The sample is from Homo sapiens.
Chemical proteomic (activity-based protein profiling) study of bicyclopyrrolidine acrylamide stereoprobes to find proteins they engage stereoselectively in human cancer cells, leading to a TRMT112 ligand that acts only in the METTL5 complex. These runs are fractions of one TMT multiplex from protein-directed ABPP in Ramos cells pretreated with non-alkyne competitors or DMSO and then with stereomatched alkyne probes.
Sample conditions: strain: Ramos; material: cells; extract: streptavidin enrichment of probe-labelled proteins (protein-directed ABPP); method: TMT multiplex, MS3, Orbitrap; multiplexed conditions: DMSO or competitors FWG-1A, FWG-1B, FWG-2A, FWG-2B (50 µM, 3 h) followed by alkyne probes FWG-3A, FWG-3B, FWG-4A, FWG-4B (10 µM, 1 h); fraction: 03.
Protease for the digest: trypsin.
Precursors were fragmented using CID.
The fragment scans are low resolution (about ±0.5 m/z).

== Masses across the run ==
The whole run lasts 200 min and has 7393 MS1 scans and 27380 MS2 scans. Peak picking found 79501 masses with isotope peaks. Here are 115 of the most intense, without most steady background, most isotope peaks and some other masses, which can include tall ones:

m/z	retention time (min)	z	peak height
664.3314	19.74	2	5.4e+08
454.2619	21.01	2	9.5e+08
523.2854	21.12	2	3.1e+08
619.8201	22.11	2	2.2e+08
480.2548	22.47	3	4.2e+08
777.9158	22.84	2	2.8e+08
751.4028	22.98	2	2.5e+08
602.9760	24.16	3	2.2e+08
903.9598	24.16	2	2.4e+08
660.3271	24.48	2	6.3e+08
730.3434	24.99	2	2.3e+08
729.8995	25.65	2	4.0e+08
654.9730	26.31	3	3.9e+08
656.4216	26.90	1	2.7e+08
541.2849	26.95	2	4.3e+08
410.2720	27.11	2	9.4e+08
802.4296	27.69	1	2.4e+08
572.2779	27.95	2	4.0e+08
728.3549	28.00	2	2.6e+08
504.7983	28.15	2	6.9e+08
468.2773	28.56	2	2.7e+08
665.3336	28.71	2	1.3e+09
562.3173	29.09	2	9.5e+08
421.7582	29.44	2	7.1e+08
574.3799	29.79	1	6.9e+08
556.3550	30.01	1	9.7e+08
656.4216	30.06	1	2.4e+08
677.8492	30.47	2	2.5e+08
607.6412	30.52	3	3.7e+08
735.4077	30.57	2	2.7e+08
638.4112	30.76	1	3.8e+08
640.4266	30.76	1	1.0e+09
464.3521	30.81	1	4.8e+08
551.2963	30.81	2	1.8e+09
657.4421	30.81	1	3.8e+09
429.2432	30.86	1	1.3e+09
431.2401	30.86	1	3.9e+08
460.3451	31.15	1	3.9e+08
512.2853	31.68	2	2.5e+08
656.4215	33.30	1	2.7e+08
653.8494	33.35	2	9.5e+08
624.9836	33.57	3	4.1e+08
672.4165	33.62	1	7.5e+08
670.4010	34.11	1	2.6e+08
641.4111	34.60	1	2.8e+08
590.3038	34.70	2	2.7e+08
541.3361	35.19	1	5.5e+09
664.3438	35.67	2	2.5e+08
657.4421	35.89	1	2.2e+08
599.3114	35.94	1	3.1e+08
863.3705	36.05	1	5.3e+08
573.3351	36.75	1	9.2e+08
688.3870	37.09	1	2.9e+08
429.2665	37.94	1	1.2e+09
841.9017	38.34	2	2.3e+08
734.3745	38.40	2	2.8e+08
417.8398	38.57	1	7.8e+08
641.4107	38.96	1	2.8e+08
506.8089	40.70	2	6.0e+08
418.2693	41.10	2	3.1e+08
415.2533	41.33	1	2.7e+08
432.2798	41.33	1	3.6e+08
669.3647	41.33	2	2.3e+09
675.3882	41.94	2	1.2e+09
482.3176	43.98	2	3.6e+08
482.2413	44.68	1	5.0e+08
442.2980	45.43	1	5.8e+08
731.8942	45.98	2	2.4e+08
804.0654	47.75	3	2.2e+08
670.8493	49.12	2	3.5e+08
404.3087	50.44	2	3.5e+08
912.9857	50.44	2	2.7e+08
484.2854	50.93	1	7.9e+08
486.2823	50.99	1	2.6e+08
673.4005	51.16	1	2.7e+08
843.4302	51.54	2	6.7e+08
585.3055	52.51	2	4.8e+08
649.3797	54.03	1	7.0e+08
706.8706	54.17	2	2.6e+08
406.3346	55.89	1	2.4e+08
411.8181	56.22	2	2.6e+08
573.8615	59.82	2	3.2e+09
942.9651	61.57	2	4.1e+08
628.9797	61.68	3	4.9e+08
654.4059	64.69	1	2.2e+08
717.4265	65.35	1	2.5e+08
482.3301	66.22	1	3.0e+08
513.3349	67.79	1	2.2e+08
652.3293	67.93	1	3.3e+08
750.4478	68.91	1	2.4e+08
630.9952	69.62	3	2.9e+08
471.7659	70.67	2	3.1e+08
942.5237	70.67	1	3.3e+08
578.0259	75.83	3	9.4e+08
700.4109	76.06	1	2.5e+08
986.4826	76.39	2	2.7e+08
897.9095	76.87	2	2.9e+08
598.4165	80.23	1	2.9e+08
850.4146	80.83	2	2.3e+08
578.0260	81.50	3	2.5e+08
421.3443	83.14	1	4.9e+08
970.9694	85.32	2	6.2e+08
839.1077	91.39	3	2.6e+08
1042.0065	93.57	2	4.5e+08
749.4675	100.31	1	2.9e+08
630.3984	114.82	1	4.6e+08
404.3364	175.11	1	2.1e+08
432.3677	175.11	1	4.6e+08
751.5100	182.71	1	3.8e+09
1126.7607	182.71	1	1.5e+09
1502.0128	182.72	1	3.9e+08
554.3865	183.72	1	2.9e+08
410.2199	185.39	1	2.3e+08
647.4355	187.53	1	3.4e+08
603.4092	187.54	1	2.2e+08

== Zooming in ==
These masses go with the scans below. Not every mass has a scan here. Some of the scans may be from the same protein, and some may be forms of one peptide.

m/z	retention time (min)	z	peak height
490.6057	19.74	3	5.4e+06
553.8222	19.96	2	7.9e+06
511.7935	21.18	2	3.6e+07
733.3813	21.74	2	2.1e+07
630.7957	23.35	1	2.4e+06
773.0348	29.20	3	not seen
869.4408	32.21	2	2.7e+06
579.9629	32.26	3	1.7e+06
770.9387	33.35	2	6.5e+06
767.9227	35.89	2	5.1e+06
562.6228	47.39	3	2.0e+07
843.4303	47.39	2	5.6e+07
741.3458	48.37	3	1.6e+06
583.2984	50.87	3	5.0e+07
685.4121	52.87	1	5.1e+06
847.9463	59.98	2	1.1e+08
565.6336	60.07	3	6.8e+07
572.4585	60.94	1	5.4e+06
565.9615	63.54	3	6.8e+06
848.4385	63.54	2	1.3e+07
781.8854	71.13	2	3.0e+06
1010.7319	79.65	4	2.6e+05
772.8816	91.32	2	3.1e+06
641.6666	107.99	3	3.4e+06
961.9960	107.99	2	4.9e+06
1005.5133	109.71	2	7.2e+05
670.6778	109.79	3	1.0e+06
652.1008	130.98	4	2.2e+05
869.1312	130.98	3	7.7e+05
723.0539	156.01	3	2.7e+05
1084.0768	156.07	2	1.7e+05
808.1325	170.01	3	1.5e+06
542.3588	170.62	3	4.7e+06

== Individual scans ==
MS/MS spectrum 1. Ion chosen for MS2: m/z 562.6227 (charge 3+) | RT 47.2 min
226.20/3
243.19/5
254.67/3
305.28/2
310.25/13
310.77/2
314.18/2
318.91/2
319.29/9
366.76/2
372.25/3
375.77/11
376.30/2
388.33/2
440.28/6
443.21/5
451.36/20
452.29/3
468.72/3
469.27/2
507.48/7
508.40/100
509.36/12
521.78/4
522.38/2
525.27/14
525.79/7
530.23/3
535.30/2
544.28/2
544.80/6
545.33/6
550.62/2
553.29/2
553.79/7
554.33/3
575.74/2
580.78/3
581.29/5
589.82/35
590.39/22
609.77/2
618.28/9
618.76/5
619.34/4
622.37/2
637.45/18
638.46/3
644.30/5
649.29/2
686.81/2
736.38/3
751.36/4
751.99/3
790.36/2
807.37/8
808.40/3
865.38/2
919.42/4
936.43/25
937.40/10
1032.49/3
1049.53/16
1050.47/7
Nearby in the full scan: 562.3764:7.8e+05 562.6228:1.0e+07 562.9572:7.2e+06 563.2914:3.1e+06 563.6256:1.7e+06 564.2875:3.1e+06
Peak identities:
y1 451.36
y1++ 226.20
y2 508.40
y2++ 254.67
y3 637.45
y3++ 319.29
y4++ 375.77
y5++ 440.28
y6++ 521.78
y8++ 622.37
y9++ 686.81
y10++ 751.36
b3 314.18
b4 443.21
b5 530.23
b6 644.30
b7 807.37
b8 936.43
b8++ 468.72
b9 1049.53
b9++ 525.27
b10++ 589.82
b11++ 618.28
b7-NH3 790.36
b8-NH3 919.42
b9-NH3 1032.49
y1 isotope 452.29
y2 isotope 509.36
y3 isotope 638.46
b7 isotope 808.40
b8 isotope 937.40
b9 isotope 1050.47
Proposed peptides:
* ALEESNYELEGK(tmtpro) | 99%

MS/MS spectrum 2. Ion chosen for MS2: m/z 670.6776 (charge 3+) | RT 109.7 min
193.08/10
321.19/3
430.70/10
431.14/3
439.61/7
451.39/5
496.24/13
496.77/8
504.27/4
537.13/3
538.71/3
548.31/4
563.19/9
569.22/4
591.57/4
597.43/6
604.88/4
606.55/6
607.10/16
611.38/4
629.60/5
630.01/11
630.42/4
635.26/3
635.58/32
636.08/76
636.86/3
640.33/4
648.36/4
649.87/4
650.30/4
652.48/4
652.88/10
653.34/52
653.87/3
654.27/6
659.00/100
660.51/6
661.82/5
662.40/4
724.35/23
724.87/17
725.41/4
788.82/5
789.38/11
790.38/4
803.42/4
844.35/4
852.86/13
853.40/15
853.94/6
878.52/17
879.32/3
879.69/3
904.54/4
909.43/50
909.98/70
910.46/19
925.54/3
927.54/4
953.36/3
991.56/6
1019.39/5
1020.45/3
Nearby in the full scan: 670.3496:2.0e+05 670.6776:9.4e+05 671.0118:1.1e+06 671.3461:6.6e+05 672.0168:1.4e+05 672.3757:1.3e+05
Peak identities:
y2 193.08
y5 563.19
y8 904.54
y9 1019.39
b3 648.36
b5 878.52
b6 991.56
b6++ 496.24
b10++ 724.35
b11++ 789.38
b12++ 853.40
b13++ 909.43
b9-H2O++ 659.00
b5 isotope 879.32
y9 isotope 1020.45
Proposed peptides:
* (tmtpro)-ELTTEIDNNIEQISS | 99%

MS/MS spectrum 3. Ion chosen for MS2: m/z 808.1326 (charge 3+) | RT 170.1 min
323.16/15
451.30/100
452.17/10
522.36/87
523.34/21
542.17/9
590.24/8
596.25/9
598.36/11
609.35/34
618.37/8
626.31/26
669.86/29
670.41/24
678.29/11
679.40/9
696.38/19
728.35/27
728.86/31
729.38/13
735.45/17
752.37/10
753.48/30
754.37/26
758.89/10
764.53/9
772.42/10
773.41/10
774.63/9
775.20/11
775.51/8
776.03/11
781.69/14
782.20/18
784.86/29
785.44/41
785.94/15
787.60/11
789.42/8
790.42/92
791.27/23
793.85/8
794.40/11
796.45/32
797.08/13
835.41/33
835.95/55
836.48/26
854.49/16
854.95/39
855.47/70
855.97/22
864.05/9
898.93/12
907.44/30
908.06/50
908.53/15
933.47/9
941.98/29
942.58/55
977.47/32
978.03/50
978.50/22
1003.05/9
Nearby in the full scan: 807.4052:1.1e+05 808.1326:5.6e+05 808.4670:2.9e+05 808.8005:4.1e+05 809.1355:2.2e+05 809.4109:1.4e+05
Peak identities:
y1 451.30
y2 522.36
y3 609.35
y4 696.38
y5 753.48
y6 854.49
y12++ 775.20
y16++ 978.03
b10++ 728.86
b11++ 785.44
b12++ 835.95
b14++ 907.44
y5-H2O 735.45
b13-H2O++ 854.95
b13++ or y14-H2O++ 864.05
y1 isotope 452.17
y2 isotope 523.34
Proposed peptides:
* (tmtpro)-YPLPVFSTFVLTGSSAK(tmtpro) | 99%

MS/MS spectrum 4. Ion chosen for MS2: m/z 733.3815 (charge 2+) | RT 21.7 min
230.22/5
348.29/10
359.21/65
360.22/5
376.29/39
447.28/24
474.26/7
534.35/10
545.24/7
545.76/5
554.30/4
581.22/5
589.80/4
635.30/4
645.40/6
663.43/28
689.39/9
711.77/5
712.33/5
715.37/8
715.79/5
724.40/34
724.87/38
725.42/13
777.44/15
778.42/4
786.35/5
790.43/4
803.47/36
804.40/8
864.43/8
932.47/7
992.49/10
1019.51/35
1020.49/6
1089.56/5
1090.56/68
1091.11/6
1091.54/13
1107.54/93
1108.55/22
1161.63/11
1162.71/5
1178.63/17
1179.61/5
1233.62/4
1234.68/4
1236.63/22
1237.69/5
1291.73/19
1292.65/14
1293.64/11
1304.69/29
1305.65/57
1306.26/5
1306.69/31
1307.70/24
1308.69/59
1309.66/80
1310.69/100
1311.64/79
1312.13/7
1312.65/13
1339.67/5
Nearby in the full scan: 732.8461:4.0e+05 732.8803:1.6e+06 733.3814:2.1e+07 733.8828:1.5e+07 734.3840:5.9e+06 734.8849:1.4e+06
Peak identities:
y3 359.21
y4 474.26
y6 689.39
y7 803.47
y8 932.47
y9 1019.51
y10 1090.56
y10++ 545.76
b1 376.29
b2 447.28
b3 534.35
b4 663.43
b5 777.44
b6 864.43
b7 992.49
b8 1107.54
b9 1178.63
b10 1291.73
y7-NH3 786.35
b4-H2O 645.40
b8-H2O 1089.56
b9-NH3 1161.63
a1 348.29
a4 635.30
parent-H2O++ 724.87
y3 isotope 360.22
b5 isotope 778.42
y7 isotope 804.40
y9 isotope 1020.49
b8 isotope 1108.55
b9-NH3 isotope 1162.71
b9 isotope 1179.61
b10 isotope 1292.65
Proposed peptides:
* (tmtpro)-AASENSQDALR | 99%

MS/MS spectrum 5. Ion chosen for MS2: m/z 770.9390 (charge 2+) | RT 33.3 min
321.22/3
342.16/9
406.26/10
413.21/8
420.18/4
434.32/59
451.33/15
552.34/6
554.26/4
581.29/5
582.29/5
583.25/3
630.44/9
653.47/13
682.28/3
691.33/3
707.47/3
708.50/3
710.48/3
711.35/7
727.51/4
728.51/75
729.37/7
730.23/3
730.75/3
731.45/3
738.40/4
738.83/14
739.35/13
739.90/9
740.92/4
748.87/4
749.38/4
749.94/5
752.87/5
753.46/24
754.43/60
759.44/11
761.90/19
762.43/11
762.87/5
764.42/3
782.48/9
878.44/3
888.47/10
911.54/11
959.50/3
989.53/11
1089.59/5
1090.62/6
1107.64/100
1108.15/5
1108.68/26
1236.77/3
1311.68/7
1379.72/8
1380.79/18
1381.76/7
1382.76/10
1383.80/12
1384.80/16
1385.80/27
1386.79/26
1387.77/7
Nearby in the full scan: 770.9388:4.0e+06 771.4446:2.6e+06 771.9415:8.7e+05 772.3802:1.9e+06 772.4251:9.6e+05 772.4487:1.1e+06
Peak identities:
y1 451.33
y2 552.34
y3 653.47
y4 782.48
y5 911.54
y7 1107.64
y7++ 554.26
b1 434.32
b3 630.44
b4 759.44
b5 888.47
b6 989.53
y4-H2O 764.42
y7-H2O 1089.59
a1 406.26
parent-H2O++ 761.90
Proposed peptides:
* (tmtpro)-EPVEETTK(tmtpro) | 99%

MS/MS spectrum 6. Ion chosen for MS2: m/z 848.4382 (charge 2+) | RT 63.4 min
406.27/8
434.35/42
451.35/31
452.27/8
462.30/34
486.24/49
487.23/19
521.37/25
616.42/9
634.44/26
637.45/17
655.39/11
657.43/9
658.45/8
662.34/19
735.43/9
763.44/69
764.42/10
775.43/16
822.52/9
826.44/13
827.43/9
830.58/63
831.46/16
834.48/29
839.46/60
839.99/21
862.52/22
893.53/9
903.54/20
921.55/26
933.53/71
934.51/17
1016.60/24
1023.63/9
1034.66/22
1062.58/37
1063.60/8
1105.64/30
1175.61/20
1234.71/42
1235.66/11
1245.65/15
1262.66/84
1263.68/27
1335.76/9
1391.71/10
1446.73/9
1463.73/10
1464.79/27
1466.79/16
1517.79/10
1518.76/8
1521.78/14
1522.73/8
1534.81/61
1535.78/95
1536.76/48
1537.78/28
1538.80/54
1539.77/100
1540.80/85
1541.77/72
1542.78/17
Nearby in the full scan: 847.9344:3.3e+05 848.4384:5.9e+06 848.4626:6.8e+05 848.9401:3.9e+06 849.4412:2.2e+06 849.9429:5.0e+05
Peak identities:
y4 462.30
y6 662.34
y7 775.43
y8 862.52
y9 933.53
y10 1062.58
y11 1175.61
y12 1262.66
b1 434.35
b2 521.37
b3 634.44
b4 763.44
b5 834.48
b6 921.55
b7 1034.66
b8 1105.64
b9 1234.71
b10 1335.76
b11 1464.79
b12 1521.78
y12-NH3 1245.65
b3-H2O 616.42
b6-H2O 903.54
b7-H2O 1016.60
b11-H2O 1446.73
a1 406.27
a4 735.43
a6 893.53
parent-H2O++ 839.46
b4 isotope 764.42
y9 isotope 934.51
y10 isotope 1063.60
b9 isotope 1235.66
y12 isotope 1263.68
b12 isotope 1522.73
Proposed peptides:
* (tmtpro)-Q(deam)SLEASLAETEGR | 99%

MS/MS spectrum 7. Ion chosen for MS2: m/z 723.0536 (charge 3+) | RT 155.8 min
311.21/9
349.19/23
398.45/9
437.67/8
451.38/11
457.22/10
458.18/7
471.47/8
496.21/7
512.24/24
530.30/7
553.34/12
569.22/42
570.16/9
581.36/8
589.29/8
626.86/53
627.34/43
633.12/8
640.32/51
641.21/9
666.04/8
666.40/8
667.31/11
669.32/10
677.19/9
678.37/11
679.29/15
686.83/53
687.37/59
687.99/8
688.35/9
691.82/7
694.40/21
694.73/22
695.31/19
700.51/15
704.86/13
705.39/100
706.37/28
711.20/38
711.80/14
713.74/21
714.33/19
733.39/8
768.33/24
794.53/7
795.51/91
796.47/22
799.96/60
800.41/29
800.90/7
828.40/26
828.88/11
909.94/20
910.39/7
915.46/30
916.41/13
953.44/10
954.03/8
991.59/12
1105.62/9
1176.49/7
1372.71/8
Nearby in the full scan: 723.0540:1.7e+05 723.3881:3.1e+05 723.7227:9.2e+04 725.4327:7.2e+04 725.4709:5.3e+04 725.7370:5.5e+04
Peak identities:
y3 349.19
y4 512.24
y5 569.22
y6 640.32
y7 768.33
y8 915.46
y10 1176.49
y12 1372.71
y12++ 686.83
b2 581.36
b3 694.40
b4 795.51
b4++ 398.45
b6 991.59
b7 1105.62
b8++ 626.86
b9++ 700.51
b11++ 799.96
b12++ 828.40
b13++ 909.94
b14++ 953.44
a2 553.34
a3 666.40
y5 isotope 570.16
y6 isotope 641.21
b4 isotope 796.47
y8 isotope 916.41
Proposed peptides:
* (tmtpro)-YLLTPVNFFQAGYSSR | 99%

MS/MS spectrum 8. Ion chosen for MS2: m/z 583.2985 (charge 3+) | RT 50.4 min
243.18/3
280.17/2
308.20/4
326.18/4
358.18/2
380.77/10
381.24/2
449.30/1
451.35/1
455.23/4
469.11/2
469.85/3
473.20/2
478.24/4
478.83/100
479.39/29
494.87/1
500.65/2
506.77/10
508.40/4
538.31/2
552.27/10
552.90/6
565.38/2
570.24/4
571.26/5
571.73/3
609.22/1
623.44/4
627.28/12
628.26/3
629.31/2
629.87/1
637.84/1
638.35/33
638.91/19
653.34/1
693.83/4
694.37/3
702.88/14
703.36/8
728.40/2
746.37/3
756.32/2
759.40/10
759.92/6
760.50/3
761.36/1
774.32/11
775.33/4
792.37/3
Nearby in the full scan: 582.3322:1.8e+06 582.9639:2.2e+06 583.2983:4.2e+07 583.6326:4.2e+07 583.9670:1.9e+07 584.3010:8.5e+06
Peak identities:
y2 508.40
y3 623.44
y4++ 380.77
y6++ 478.83
y7++ 552.27
y9++ 638.35
y10++ 702.88
y11++ 759.40
y11+++ 506.77
b7 792.37
b3-H2O 326.18
b4-H2O 455.23
b5-H2O 570.24
b6-H2O 627.28
b7-H2O 774.32
b6-H2O isotope 628.26
b7-H2O isotope 775.33
Proposed peptides:
* ETLEDGFPVHDGK(tmtpro) | 99%

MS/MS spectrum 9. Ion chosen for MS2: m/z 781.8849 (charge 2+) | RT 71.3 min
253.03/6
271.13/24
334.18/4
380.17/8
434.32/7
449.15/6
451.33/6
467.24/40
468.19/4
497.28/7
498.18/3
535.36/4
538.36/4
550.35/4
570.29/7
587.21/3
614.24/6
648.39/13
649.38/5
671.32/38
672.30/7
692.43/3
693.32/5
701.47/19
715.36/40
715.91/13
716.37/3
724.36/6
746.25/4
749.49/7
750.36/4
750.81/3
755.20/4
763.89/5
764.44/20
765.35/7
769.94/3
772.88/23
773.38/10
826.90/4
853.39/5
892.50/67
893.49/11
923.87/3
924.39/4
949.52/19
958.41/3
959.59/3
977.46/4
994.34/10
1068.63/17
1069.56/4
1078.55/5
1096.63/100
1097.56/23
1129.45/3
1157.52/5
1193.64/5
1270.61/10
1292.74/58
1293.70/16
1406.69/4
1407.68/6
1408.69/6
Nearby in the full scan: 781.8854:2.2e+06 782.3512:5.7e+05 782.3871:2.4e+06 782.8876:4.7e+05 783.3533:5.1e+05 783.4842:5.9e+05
Peak identities:
y2 271.13
y4 467.24
y5 614.24
y6 671.32
b1 434.32
b2 535.36
b3 648.39
b5 892.50
b6 949.52
b7 1096.63
b8 1193.64
b9 1292.74
b10++ 715.36
b7-H2O 1078.55
a4 749.49
a7 1068.63
parent-H2O++ 772.88
y4 isotope 468.19
b3 isotope 649.38
y6 isotope 672.30
b5 isotope 893.49
b7 isotope 1097.56
b9 isotope 1293.70
Proposed peptides:
* (tmtpro)-ETLEDGFPVHD | 99%

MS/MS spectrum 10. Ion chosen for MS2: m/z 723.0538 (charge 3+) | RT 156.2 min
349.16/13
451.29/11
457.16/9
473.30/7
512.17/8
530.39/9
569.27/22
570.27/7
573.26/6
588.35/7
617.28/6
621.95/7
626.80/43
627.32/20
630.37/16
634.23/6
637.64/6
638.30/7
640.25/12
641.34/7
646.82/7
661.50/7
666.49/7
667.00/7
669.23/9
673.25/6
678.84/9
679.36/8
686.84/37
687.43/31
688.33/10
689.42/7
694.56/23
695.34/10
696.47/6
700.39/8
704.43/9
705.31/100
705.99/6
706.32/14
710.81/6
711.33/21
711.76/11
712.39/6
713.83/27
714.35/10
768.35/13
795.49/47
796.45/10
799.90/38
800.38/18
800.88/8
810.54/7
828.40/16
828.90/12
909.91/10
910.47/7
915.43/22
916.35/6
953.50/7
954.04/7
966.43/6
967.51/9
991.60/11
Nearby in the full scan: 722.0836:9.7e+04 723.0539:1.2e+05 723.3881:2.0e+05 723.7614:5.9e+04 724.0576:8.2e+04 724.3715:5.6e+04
Same precursor as scan 7 and at about the same time. Recurring here: that scan's b14++, y3, y4, y5, y6, y7, y8 and y12++.
Peak identities:
y3 349.16
y4 512.17
y5 569.27
y6 640.25
y7 768.35
y8 915.43
y11++ 638.30
y12++ 686.84
b3 694.56
b4 795.49
b6 991.60
b8++ 626.80
b9++ 700.39
b11++ 799.90
b12++ 828.40
b13++ 909.91
b14++ 953.50
a3 666.49
y5 isotope 570.27
b4 isotope 796.45
y8 isotope 916.35
Proposed peptides:
* (tmtpro)-YLLTPVNFFQAGYSSR | 99%

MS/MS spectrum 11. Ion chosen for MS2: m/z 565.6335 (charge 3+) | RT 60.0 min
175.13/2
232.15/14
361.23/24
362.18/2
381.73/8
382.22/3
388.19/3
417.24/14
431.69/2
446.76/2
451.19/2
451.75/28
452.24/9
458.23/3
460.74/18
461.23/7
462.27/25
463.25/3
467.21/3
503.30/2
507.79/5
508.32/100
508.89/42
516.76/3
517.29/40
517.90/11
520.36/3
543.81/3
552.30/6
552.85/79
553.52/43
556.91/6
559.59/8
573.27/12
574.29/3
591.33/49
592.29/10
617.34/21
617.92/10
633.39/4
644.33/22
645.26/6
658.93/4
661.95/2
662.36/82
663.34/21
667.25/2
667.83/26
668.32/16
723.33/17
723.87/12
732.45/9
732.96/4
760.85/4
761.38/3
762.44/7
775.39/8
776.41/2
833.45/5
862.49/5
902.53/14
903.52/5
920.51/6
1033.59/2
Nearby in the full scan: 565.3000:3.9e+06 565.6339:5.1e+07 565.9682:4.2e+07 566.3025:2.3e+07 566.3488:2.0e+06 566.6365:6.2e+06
Compared with scan 6, this peptide measures about 0.98 Da lighter. The peaks in common include scan 6's y4, y6, y7 and y8.
Peak identities:
y1 175.13
y2 232.15
y3 361.23
y4 462.27
y5 591.33
y6 662.36
y7 775.39
y7++ 388.19
y8 862.49
y9++ 467.21
b2 520.36
b3 633.39
b4 762.44
b4++ 381.73
b5 833.45
b5++ 417.24
b6 920.51
b6++ 460.74
b7 1033.59
b7++ 517.29
b8++ 552.85
b9++ 617.34
b10++ 667.83
b11++ 732.45
b12++ 760.85
y5-H2O 573.27
y6-H2O 644.33
b2-NH3 503.30
b6-H2O 902.53
b6-H2O++ 451.75
b7-H2O++ 508.32
b8-H2O++ 543.81
b10-H2O++ 658.93
b11-H2O++ 723.33
y3 isotope 362.18
y4 isotope 463.25
y5 isotope 592.29
y6-H2O isotope 645.26
y6 isotope 663.34
y7 isotope 776.41
Proposed peptides:
* (tmtpro)-QSLEASLAETEGR | 99%

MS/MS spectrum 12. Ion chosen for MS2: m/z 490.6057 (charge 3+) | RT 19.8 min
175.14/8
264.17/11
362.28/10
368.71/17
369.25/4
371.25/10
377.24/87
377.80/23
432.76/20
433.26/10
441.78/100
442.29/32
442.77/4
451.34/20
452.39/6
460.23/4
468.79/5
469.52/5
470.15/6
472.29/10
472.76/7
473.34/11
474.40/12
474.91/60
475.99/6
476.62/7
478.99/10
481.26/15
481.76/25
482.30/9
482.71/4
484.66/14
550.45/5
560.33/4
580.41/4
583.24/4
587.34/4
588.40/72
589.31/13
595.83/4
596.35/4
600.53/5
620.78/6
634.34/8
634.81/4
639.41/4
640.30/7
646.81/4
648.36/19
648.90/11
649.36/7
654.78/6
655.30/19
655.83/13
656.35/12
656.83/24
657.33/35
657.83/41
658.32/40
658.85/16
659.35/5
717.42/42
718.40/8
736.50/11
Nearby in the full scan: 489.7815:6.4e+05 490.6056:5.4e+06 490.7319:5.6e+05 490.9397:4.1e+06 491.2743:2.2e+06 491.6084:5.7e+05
Peak identities:
y1 175.14
y3 371.25
y4++ 264.17
y6++ 377.24
y7++ 441.78
b1 362.28
b3 588.40
b4 717.42
b6++ 472.29
b7++ 550.45
b9++ 648.36
a3 560.33
parent-H2O+++ 484.66
b3 isotope 589.31
b4 isotope 718.40
Proposed peptides:
* (tmtpro)-GPEEPERPVR | 99%

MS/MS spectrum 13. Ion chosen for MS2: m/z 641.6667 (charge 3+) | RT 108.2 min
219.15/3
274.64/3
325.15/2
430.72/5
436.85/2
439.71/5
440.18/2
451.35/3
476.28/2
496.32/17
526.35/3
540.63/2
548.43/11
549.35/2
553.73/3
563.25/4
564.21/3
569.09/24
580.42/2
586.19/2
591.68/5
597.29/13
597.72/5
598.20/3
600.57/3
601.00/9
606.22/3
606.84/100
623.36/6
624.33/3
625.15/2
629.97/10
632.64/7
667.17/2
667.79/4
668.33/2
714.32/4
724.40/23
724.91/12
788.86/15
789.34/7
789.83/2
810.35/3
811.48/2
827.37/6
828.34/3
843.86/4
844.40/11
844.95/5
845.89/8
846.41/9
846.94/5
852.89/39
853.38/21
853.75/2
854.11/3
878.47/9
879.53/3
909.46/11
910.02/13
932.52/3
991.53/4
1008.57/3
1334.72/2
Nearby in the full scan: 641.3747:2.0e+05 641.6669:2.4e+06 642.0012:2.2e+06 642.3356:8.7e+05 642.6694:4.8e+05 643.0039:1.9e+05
Against scan 2, the neutral mass is about 87.03 Da lighter. The peaks in common include scan 2's b5, b6, b6++, b10++ and b13++. Moved by the same mass: scan 2's y5 to 476.28 (y4 here), y9 to 932.52 (y8 here).
Peak identities:
y2 219.15
y4 476.28
y8 932.52
b5 878.47
b6 991.53
b6++ 496.32
b7++ 553.73
b9 1334.72
b9++ 667.79
b10++ 724.40
b11++ 788.86
b12++ 852.89
b13++ 909.46
b13+++ 606.84
b12-H2O++ or b12-NH3++ 844.40
b5 isotope 879.53
Proposed peptides:
* (tmtpro)-ELTTEIDNNIEQIS | 90%

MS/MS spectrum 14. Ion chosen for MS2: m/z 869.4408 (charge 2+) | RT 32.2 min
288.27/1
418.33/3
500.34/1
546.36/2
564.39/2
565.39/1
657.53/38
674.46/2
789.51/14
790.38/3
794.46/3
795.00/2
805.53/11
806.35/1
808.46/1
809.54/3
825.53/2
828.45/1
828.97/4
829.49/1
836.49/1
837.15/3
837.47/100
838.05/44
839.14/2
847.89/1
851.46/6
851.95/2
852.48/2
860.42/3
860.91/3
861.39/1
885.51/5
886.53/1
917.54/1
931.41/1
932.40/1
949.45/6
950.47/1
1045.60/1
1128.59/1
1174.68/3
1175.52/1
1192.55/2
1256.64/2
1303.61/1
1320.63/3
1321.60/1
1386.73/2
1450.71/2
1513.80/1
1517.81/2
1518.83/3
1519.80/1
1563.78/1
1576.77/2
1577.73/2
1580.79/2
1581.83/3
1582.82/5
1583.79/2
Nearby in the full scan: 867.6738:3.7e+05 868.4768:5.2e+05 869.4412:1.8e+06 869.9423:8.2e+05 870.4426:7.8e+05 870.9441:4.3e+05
Peak identities:
y2 288.27
y7 949.45
y10 1320.63
b1 418.33
b4 789.51
b5 917.54
b6 1045.60
b7 1174.68
b9 1450.71
b10 1563.78
b3-NH3 657.53
parent-H2O++ 860.42
b4 isotope 790.38
y7 isotope 950.47
Proposed peptides:
* (tmtpro)-LQQDQQEM(ox)ELR | 99%

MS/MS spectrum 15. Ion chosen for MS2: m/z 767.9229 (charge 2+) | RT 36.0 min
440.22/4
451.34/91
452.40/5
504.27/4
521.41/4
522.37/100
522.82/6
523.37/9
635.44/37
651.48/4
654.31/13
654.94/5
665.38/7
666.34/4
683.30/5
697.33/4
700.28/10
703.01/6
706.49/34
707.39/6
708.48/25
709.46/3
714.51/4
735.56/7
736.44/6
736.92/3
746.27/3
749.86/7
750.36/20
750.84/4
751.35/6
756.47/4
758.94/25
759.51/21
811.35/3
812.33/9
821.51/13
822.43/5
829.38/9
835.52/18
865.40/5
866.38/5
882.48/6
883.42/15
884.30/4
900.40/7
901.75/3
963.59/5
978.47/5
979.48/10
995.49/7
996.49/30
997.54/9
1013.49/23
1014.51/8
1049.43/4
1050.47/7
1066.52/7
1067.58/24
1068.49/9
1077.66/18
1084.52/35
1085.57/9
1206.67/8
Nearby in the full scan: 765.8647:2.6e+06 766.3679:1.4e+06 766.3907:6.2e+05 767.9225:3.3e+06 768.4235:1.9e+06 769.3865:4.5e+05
Peak identities:
y1 451.34
y2 522.37
y3 635.44
y4 706.49
y5 835.52
y6 963.59
y7 1077.66
y8 1206.67
y9++ 654.31
b6 700.28
b7 829.38
b8 900.40
b9 1013.49
b10 1084.52
y2-H2O 504.27
b4-H2O 440.22
b6-NH3 683.30
b7-H2O 811.35
b7-NH3 812.33
b8-H2O 882.48
b8-NH3 883.42
b9-H2O 995.49
b9-NH3 996.49
b10-H2O 1066.52
b10-NH3 1067.58
parent-H2O++ 758.94
y1 isotope 452.40
y4 isotope 707.39
b8-NH3 isotope 884.30
b9-NH3 isotope 997.54
b9 isotope 1014.51
b10-NH3 isotope 1068.49
b10 isotope 1085.57
Proposed peptides:
* NLTENQEALAK(tmtpro) | 99%

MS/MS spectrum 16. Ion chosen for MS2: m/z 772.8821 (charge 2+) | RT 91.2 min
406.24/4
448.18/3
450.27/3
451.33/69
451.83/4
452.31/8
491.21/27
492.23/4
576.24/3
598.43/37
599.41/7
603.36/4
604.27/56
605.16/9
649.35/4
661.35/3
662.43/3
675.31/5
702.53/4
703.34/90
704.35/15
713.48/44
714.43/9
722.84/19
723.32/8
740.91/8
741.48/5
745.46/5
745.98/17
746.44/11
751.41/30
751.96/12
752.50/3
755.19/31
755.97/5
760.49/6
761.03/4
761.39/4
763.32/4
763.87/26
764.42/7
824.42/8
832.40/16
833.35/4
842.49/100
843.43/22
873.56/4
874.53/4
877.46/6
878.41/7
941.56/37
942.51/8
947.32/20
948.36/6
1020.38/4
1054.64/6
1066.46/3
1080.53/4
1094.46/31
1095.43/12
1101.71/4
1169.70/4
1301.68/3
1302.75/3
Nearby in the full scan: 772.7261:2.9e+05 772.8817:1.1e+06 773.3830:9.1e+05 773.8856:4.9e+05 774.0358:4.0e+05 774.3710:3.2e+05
Peak identities:
y1 451.33
y2 598.43
y3 713.48
y4 842.49
y5 941.56
b5 604.27
b6 703.34
b7 832.40
b8 947.32
b9 1094.46
y4-H2O 824.42
a5 576.24
a6 675.31
a9 1066.46
parent-H2O++ 763.87
y2 isotope 599.41
b5 isotope 605.16
b6 isotope 704.35
y3 isotope 714.43
b7 isotope 833.35
y4 isotope 843.43
y5 isotope 942.51
b8 isotope 948.36
b9 isotope 1095.43
Proposed peptides:
* NM(ox)QDVVEDFK(tmtpro) | 99%

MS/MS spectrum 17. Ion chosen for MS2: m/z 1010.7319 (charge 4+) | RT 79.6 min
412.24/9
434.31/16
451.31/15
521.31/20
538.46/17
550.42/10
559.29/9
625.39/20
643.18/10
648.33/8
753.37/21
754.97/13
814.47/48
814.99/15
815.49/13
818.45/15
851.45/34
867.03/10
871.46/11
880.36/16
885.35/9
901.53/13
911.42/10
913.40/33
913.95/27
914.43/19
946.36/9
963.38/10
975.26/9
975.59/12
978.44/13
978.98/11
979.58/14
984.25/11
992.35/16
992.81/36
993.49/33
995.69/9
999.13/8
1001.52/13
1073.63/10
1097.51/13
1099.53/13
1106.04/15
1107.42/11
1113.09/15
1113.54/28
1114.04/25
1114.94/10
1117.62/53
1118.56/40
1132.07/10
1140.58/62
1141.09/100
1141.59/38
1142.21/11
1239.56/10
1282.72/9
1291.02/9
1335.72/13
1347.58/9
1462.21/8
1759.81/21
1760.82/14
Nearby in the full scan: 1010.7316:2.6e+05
Peak identities:
y1 451.31
y2 538.46
y3 625.39
y4 753.37
y7 995.69
y15++ 913.40
y19++ 1140.58
y22++ 1291.02
b1 434.31
b2 521.31
b5 814.47
b6 901.53
b8 1117.62
b18++ 1107.42
b16-H2O++ 993.49
b14 or y31++ 1759.81
b8 isotope 1118.56
Proposed peptides:
* (tmtpro)-ESPPVSDTPDEGDEPM(ox)PIPEDLSTTSGGQQSSK(tmtpro) as its M+1 isotope | 90%

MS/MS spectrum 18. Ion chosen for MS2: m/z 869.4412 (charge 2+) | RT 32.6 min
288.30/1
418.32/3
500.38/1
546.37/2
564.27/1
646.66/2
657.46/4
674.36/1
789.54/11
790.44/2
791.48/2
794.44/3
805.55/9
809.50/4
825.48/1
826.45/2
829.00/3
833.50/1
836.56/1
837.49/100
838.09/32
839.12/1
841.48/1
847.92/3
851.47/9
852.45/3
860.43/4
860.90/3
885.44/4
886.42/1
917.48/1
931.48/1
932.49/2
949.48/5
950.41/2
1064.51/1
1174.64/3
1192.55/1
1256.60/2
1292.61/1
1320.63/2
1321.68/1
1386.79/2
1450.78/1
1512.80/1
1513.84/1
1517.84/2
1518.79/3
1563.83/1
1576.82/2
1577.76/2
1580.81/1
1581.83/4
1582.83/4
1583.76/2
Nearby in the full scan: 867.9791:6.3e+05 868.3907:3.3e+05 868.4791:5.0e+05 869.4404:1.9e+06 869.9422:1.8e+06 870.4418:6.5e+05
Same precursor as scan 14 and at about the same time. Recurring here: scan 14's b1, b4, b5, b7, b10 and y7.
Peak identities:
y4 564.27
y7 949.48
b1 418.32
b2 546.37
b4 789.54
b5 917.48
b7 1174.64
b10 1563.83
b3-NH3 657.46
parent-H2O++ 860.43
b4 isotope 790.44
y7 isotope 950.41
Proposed peptides:
* (tmtpro)-LQQDQQEM(ox)ELR | 99%

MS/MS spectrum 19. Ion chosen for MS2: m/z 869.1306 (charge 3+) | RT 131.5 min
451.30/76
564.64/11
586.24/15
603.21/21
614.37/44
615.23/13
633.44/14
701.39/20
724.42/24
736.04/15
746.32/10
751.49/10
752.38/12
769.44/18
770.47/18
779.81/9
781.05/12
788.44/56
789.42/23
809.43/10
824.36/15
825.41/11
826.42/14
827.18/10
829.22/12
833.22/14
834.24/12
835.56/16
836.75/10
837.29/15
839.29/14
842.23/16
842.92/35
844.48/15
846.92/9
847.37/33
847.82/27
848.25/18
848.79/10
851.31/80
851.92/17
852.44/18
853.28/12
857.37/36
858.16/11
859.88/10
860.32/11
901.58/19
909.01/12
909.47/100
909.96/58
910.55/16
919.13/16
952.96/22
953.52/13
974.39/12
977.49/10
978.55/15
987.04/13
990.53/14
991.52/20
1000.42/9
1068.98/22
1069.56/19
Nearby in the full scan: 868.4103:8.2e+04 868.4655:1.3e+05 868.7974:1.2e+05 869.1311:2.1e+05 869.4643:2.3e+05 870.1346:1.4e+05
Relative to scan 2, this peptide measures about 595.36 Da heavier. The peaks in common include that scan's b6, b10++ and b13++. Shifted by that mass: scan 2's y2 to 788.44 (y4 here).
Peak identities:
y1 451.30
y2 614.37
y3 701.39
y4 788.44
y5 901.58
b6 991.52
b10++ 724.42
b13++ 909.47
b14++ 952.96
y4-H2O 770.47
y2 isotope 615.23
y4 isotope 789.42
Proposed peptides:
* (tmtpro)-ELTTEIDNNIEQISSYK(tmtpro) | 90%

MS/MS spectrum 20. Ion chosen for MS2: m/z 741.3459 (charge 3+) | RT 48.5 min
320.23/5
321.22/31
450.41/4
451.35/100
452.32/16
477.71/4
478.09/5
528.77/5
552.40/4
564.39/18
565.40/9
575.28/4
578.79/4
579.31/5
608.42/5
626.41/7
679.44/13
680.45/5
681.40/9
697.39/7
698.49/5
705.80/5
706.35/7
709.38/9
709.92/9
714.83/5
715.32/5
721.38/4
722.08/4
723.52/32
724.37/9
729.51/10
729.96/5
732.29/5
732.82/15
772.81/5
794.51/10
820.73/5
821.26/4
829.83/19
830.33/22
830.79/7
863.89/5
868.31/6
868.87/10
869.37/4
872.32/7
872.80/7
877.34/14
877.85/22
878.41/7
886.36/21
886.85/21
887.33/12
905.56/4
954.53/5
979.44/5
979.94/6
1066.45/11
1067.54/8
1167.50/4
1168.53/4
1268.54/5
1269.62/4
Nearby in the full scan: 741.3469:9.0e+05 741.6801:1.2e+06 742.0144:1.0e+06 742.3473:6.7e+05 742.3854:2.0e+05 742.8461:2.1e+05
Peak identities:
y1 451.35
y2 564.39
y3 679.44
y4 794.51
y5 954.53
y5++ 477.71
y7++ 578.79
y14++ 979.44
b9 1066.45
b10 1167.50
b11 1268.54
b12++ 714.83
b14++ 829.83
b10-H2O++ 575.28
b15-H2O++ or y12-H2O++ 877.34
b15++ or y12++ 886.36
y1 isotope 452.32
y2 isotope 565.40
y3 isotope 680.45
b9 isotope 1067.54
b11 isotope 1269.62
Proposed peptides:
* TYDATTHFETTC(cam)DDIK(tmtpro) | 99%

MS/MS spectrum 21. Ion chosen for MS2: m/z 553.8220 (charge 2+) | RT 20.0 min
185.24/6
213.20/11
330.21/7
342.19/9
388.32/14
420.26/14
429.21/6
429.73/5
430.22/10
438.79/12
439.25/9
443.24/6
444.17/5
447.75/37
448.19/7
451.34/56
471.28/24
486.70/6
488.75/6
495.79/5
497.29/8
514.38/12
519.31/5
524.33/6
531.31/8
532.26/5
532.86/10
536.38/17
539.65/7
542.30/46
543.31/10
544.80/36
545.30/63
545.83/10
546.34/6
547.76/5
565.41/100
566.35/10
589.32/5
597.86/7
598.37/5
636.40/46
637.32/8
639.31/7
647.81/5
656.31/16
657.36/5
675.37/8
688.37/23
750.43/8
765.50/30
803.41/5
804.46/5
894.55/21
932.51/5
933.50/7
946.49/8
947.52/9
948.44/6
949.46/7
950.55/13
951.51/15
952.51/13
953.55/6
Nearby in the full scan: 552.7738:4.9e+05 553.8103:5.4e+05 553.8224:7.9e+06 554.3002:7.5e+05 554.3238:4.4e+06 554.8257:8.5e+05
Peak identities:
y1 451.34
y2 565.41
y3 636.40
y4 765.50
y5 894.55
y5++ 447.75
y6++ 497.29
b2 213.20
b3 342.19
b4 471.28
b5 542.30
b6 656.31
y5-H2O++ 438.79
b5-H2O 524.33
b6-NH3 639.31
a2 185.24
a4 443.24
parent-H2O++ 545.30
b5 isotope 543.31
y2 isotope 566.35
y3 isotope 637.32
b6 isotope 657.36
Proposed peptides:
* IVEEANK(tmtpro) | 99%

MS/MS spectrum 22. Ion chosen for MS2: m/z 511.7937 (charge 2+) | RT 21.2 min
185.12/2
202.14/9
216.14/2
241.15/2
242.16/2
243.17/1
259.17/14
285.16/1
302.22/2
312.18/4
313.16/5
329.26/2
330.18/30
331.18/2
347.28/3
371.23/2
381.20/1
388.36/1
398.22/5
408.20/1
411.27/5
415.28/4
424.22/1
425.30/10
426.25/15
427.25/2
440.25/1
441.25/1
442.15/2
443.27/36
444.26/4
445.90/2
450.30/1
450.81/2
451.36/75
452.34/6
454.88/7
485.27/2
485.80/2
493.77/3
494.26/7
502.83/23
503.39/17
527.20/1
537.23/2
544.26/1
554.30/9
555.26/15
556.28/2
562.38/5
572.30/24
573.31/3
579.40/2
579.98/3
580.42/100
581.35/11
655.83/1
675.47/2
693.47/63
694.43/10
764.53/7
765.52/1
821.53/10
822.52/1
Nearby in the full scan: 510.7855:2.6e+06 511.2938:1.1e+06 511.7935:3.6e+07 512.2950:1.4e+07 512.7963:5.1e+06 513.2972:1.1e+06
Peak identities:
y1 451.36
y2 580.42
y3 693.47
y4 764.53
y5 821.53
y5++ 411.27
y6++ 454.88
b2 202.14
b3 259.17
b4 330.18
b5 443.27
b6 572.30
y2-H2O 562.38
b3-H2O 241.15
b3-NH3 242.16
b4-H2O 312.18
b4-NH3 313.16
b5-H2O 425.30
b5-NH3 426.25
b6-H2O 554.30
b6-NH3 555.26
a4 302.22
a5 415.28
parent-H2O++ 502.83
b5-NH3 isotope 427.25
b5 isotope 444.26
y1 isotope 452.34
b6-NH3 isotope 556.28
b6 isotope 573.31
y2 isotope 581.35
y3 isotope 694.43
y4 isotope 765.52
y5 isotope 822.52
Proposed peptides:
* NSGALEK(tmtpro) | 99%

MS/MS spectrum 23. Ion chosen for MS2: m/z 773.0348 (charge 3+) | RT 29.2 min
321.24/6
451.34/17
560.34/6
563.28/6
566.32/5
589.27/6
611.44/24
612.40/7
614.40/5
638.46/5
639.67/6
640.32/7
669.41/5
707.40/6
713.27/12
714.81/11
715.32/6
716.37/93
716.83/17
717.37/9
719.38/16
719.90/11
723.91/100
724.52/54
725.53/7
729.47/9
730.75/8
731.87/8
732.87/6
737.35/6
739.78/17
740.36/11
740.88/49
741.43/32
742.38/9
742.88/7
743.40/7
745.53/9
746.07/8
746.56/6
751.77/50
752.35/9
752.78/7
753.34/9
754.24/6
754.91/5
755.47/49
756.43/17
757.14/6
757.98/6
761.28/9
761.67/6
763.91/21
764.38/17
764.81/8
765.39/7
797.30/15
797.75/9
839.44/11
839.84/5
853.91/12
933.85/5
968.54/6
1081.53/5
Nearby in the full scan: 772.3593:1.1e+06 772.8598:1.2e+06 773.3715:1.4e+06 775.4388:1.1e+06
Peak identities:
y1 451.34
y2 611.44
y3 724.52
y4 839.44
y5 968.54
b2 563.28
b7++ 566.32
b10++ 739.78
b11++ 797.30
b12++ 853.91
y3-NH3 707.40
b4-NH3 or y10-H2O++ 761.28
y2 isotope 612.40
y3 isotope 725.53
Proposed peptides:
* (tmtpro)-EETNHSEM(ox)AEDLC(cam)K(tmtpro) | 99%

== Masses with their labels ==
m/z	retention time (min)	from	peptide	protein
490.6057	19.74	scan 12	(tmtpro)-GPEEPERPVR	TASOR
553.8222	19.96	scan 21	IVEEANK(tmtpro)	HMOX2
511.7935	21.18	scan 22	NSGALEK(tmtpro)	HMOX2
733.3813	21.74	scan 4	(tmtpro)-AASENSQDALR	IKZF1
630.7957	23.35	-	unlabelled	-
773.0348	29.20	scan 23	(tmtpro)-EETNHSEM(ox)AEDLC(cam)K(tmtpro)	IKZF1
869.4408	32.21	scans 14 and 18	(tmtpro)-LQQDQQEM(ox)ELR	TBC1D31
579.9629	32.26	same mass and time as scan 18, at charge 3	(tmtpro)-LQQDQQEM(ox)ELR	TBC1D31
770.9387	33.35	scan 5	(tmtpro)-EPVEETTK(tmtpro)	TASOR
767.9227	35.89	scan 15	NLTENQEALAK(tmtpro)	TBC1D31
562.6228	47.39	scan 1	ALEESNYELEGK(tmtpro)	KRT10 (or a close relative), a contaminant
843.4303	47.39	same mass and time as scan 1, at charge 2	ALEESNYELEGK(tmtpro)	KRT10 (or a close relative), a contaminant
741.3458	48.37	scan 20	TYDATTHFETTC(cam)DDIK(tmtpro)	GDI2
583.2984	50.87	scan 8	ETLEDGFPVHDGK(tmtpro)	HMOX2
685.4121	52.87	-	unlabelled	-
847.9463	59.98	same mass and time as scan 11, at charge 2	(tmtpro)-QSLEASLAETEGR	KRT10 (or a close relative), a contaminant
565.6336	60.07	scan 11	(tmtpro)-QSLEASLAETEGR	KRT10 (or a close relative), a contaminant
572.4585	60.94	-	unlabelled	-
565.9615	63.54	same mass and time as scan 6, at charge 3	(tmtpro)-Q(deam)SLEASLAETEGR	KRT10 (or a close relative), a contaminant
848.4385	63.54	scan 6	(tmtpro)-Q(deam)SLEASLAETEGR	KRT10 (or a close relative), a contaminant
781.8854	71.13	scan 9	(tmtpro)-ETLEDGFPVHD	HMOX2
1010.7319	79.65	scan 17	(tmtpro)-ESPPVSDTPDEGDEPM(ox)PIPEDLSTTSGGQQSSK(tmtpro) as its M+1 isotope	IKZF1
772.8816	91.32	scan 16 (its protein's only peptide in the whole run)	NM(ox)QDVVEDFK(tmtpro)	KRT75 (or a close relative), a contaminant (rests on one peptide)
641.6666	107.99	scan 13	(tmtpro)-ELTTEIDNNIEQIS	KRT10 (or a close relative), a contaminant
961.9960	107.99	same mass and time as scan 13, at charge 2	(tmtpro)-ELTTEIDNNIEQIS	KRT10 (or a close relative), a contaminant
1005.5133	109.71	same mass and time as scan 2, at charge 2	(tmtpro)-ELTTEIDNNIEQISS	KRT10 (or a close relative), a contaminant
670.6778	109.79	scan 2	(tmtpro)-ELTTEIDNNIEQISS	KRT10 (or a close relative), a contaminant
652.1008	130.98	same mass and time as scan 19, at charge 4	(tmtpro)-ELTTEIDNNIEQISSYK(tmtpro)	KRT10 (or a close relative), a contaminant
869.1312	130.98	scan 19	(tmtpro)-ELTTEIDNNIEQISSYK(tmtpro)	KRT10 (or a close relative), a contaminant
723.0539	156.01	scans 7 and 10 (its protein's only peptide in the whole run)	(tmtpro)-YLLTPVNFFQAGYSSR	DCLRE1B (rests on one peptide)
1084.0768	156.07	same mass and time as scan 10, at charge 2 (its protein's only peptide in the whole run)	(tmtpro)-YLLTPVNFFQAGYSSR	DCLRE1B (rests on one peptide)
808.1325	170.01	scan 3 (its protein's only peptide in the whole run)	(tmtpro)-YPLPVFSTFVLTGSSAK(tmtpro)	DENND4C (rests on one peptide)
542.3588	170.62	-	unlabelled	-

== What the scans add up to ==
- Scans 1, 2, 6, 11, 13 and 19: 5 peptides of Keratin, type I cytoskeletal 10 (KRT10, P13645), a common contaminant. These scans cover residues 166-177, 346-362 and 387-399 of its 584 residues.
- Scans 4, 17 and 23: 3 peptides of DNA-binding protein Ikaros (IKZF1, Q13422). These scans cover residues 16-48, 242-255 and 440-450 of its 519 residues.
- Scans 5 and 12: 2 peptides of Protein TASOR (TASOR, Q9UK61). These scans cover residues 88-97 and 1185-1192 of its 1670 residues.
- Scans 8, 9, 21 and 22: 4 peptides of Heme oxygenase 2 (HMOX2, P30519). These scans cover residues 18-24, 219-225 and 247-259 of its 316 residues.
- Scans 14, 15 and 18: 2 peptides of TBC1 domain family member 31 (TBC1D31, Q96DN5). These scans cover residues 783-793 and 834-844 of its 1066 residues.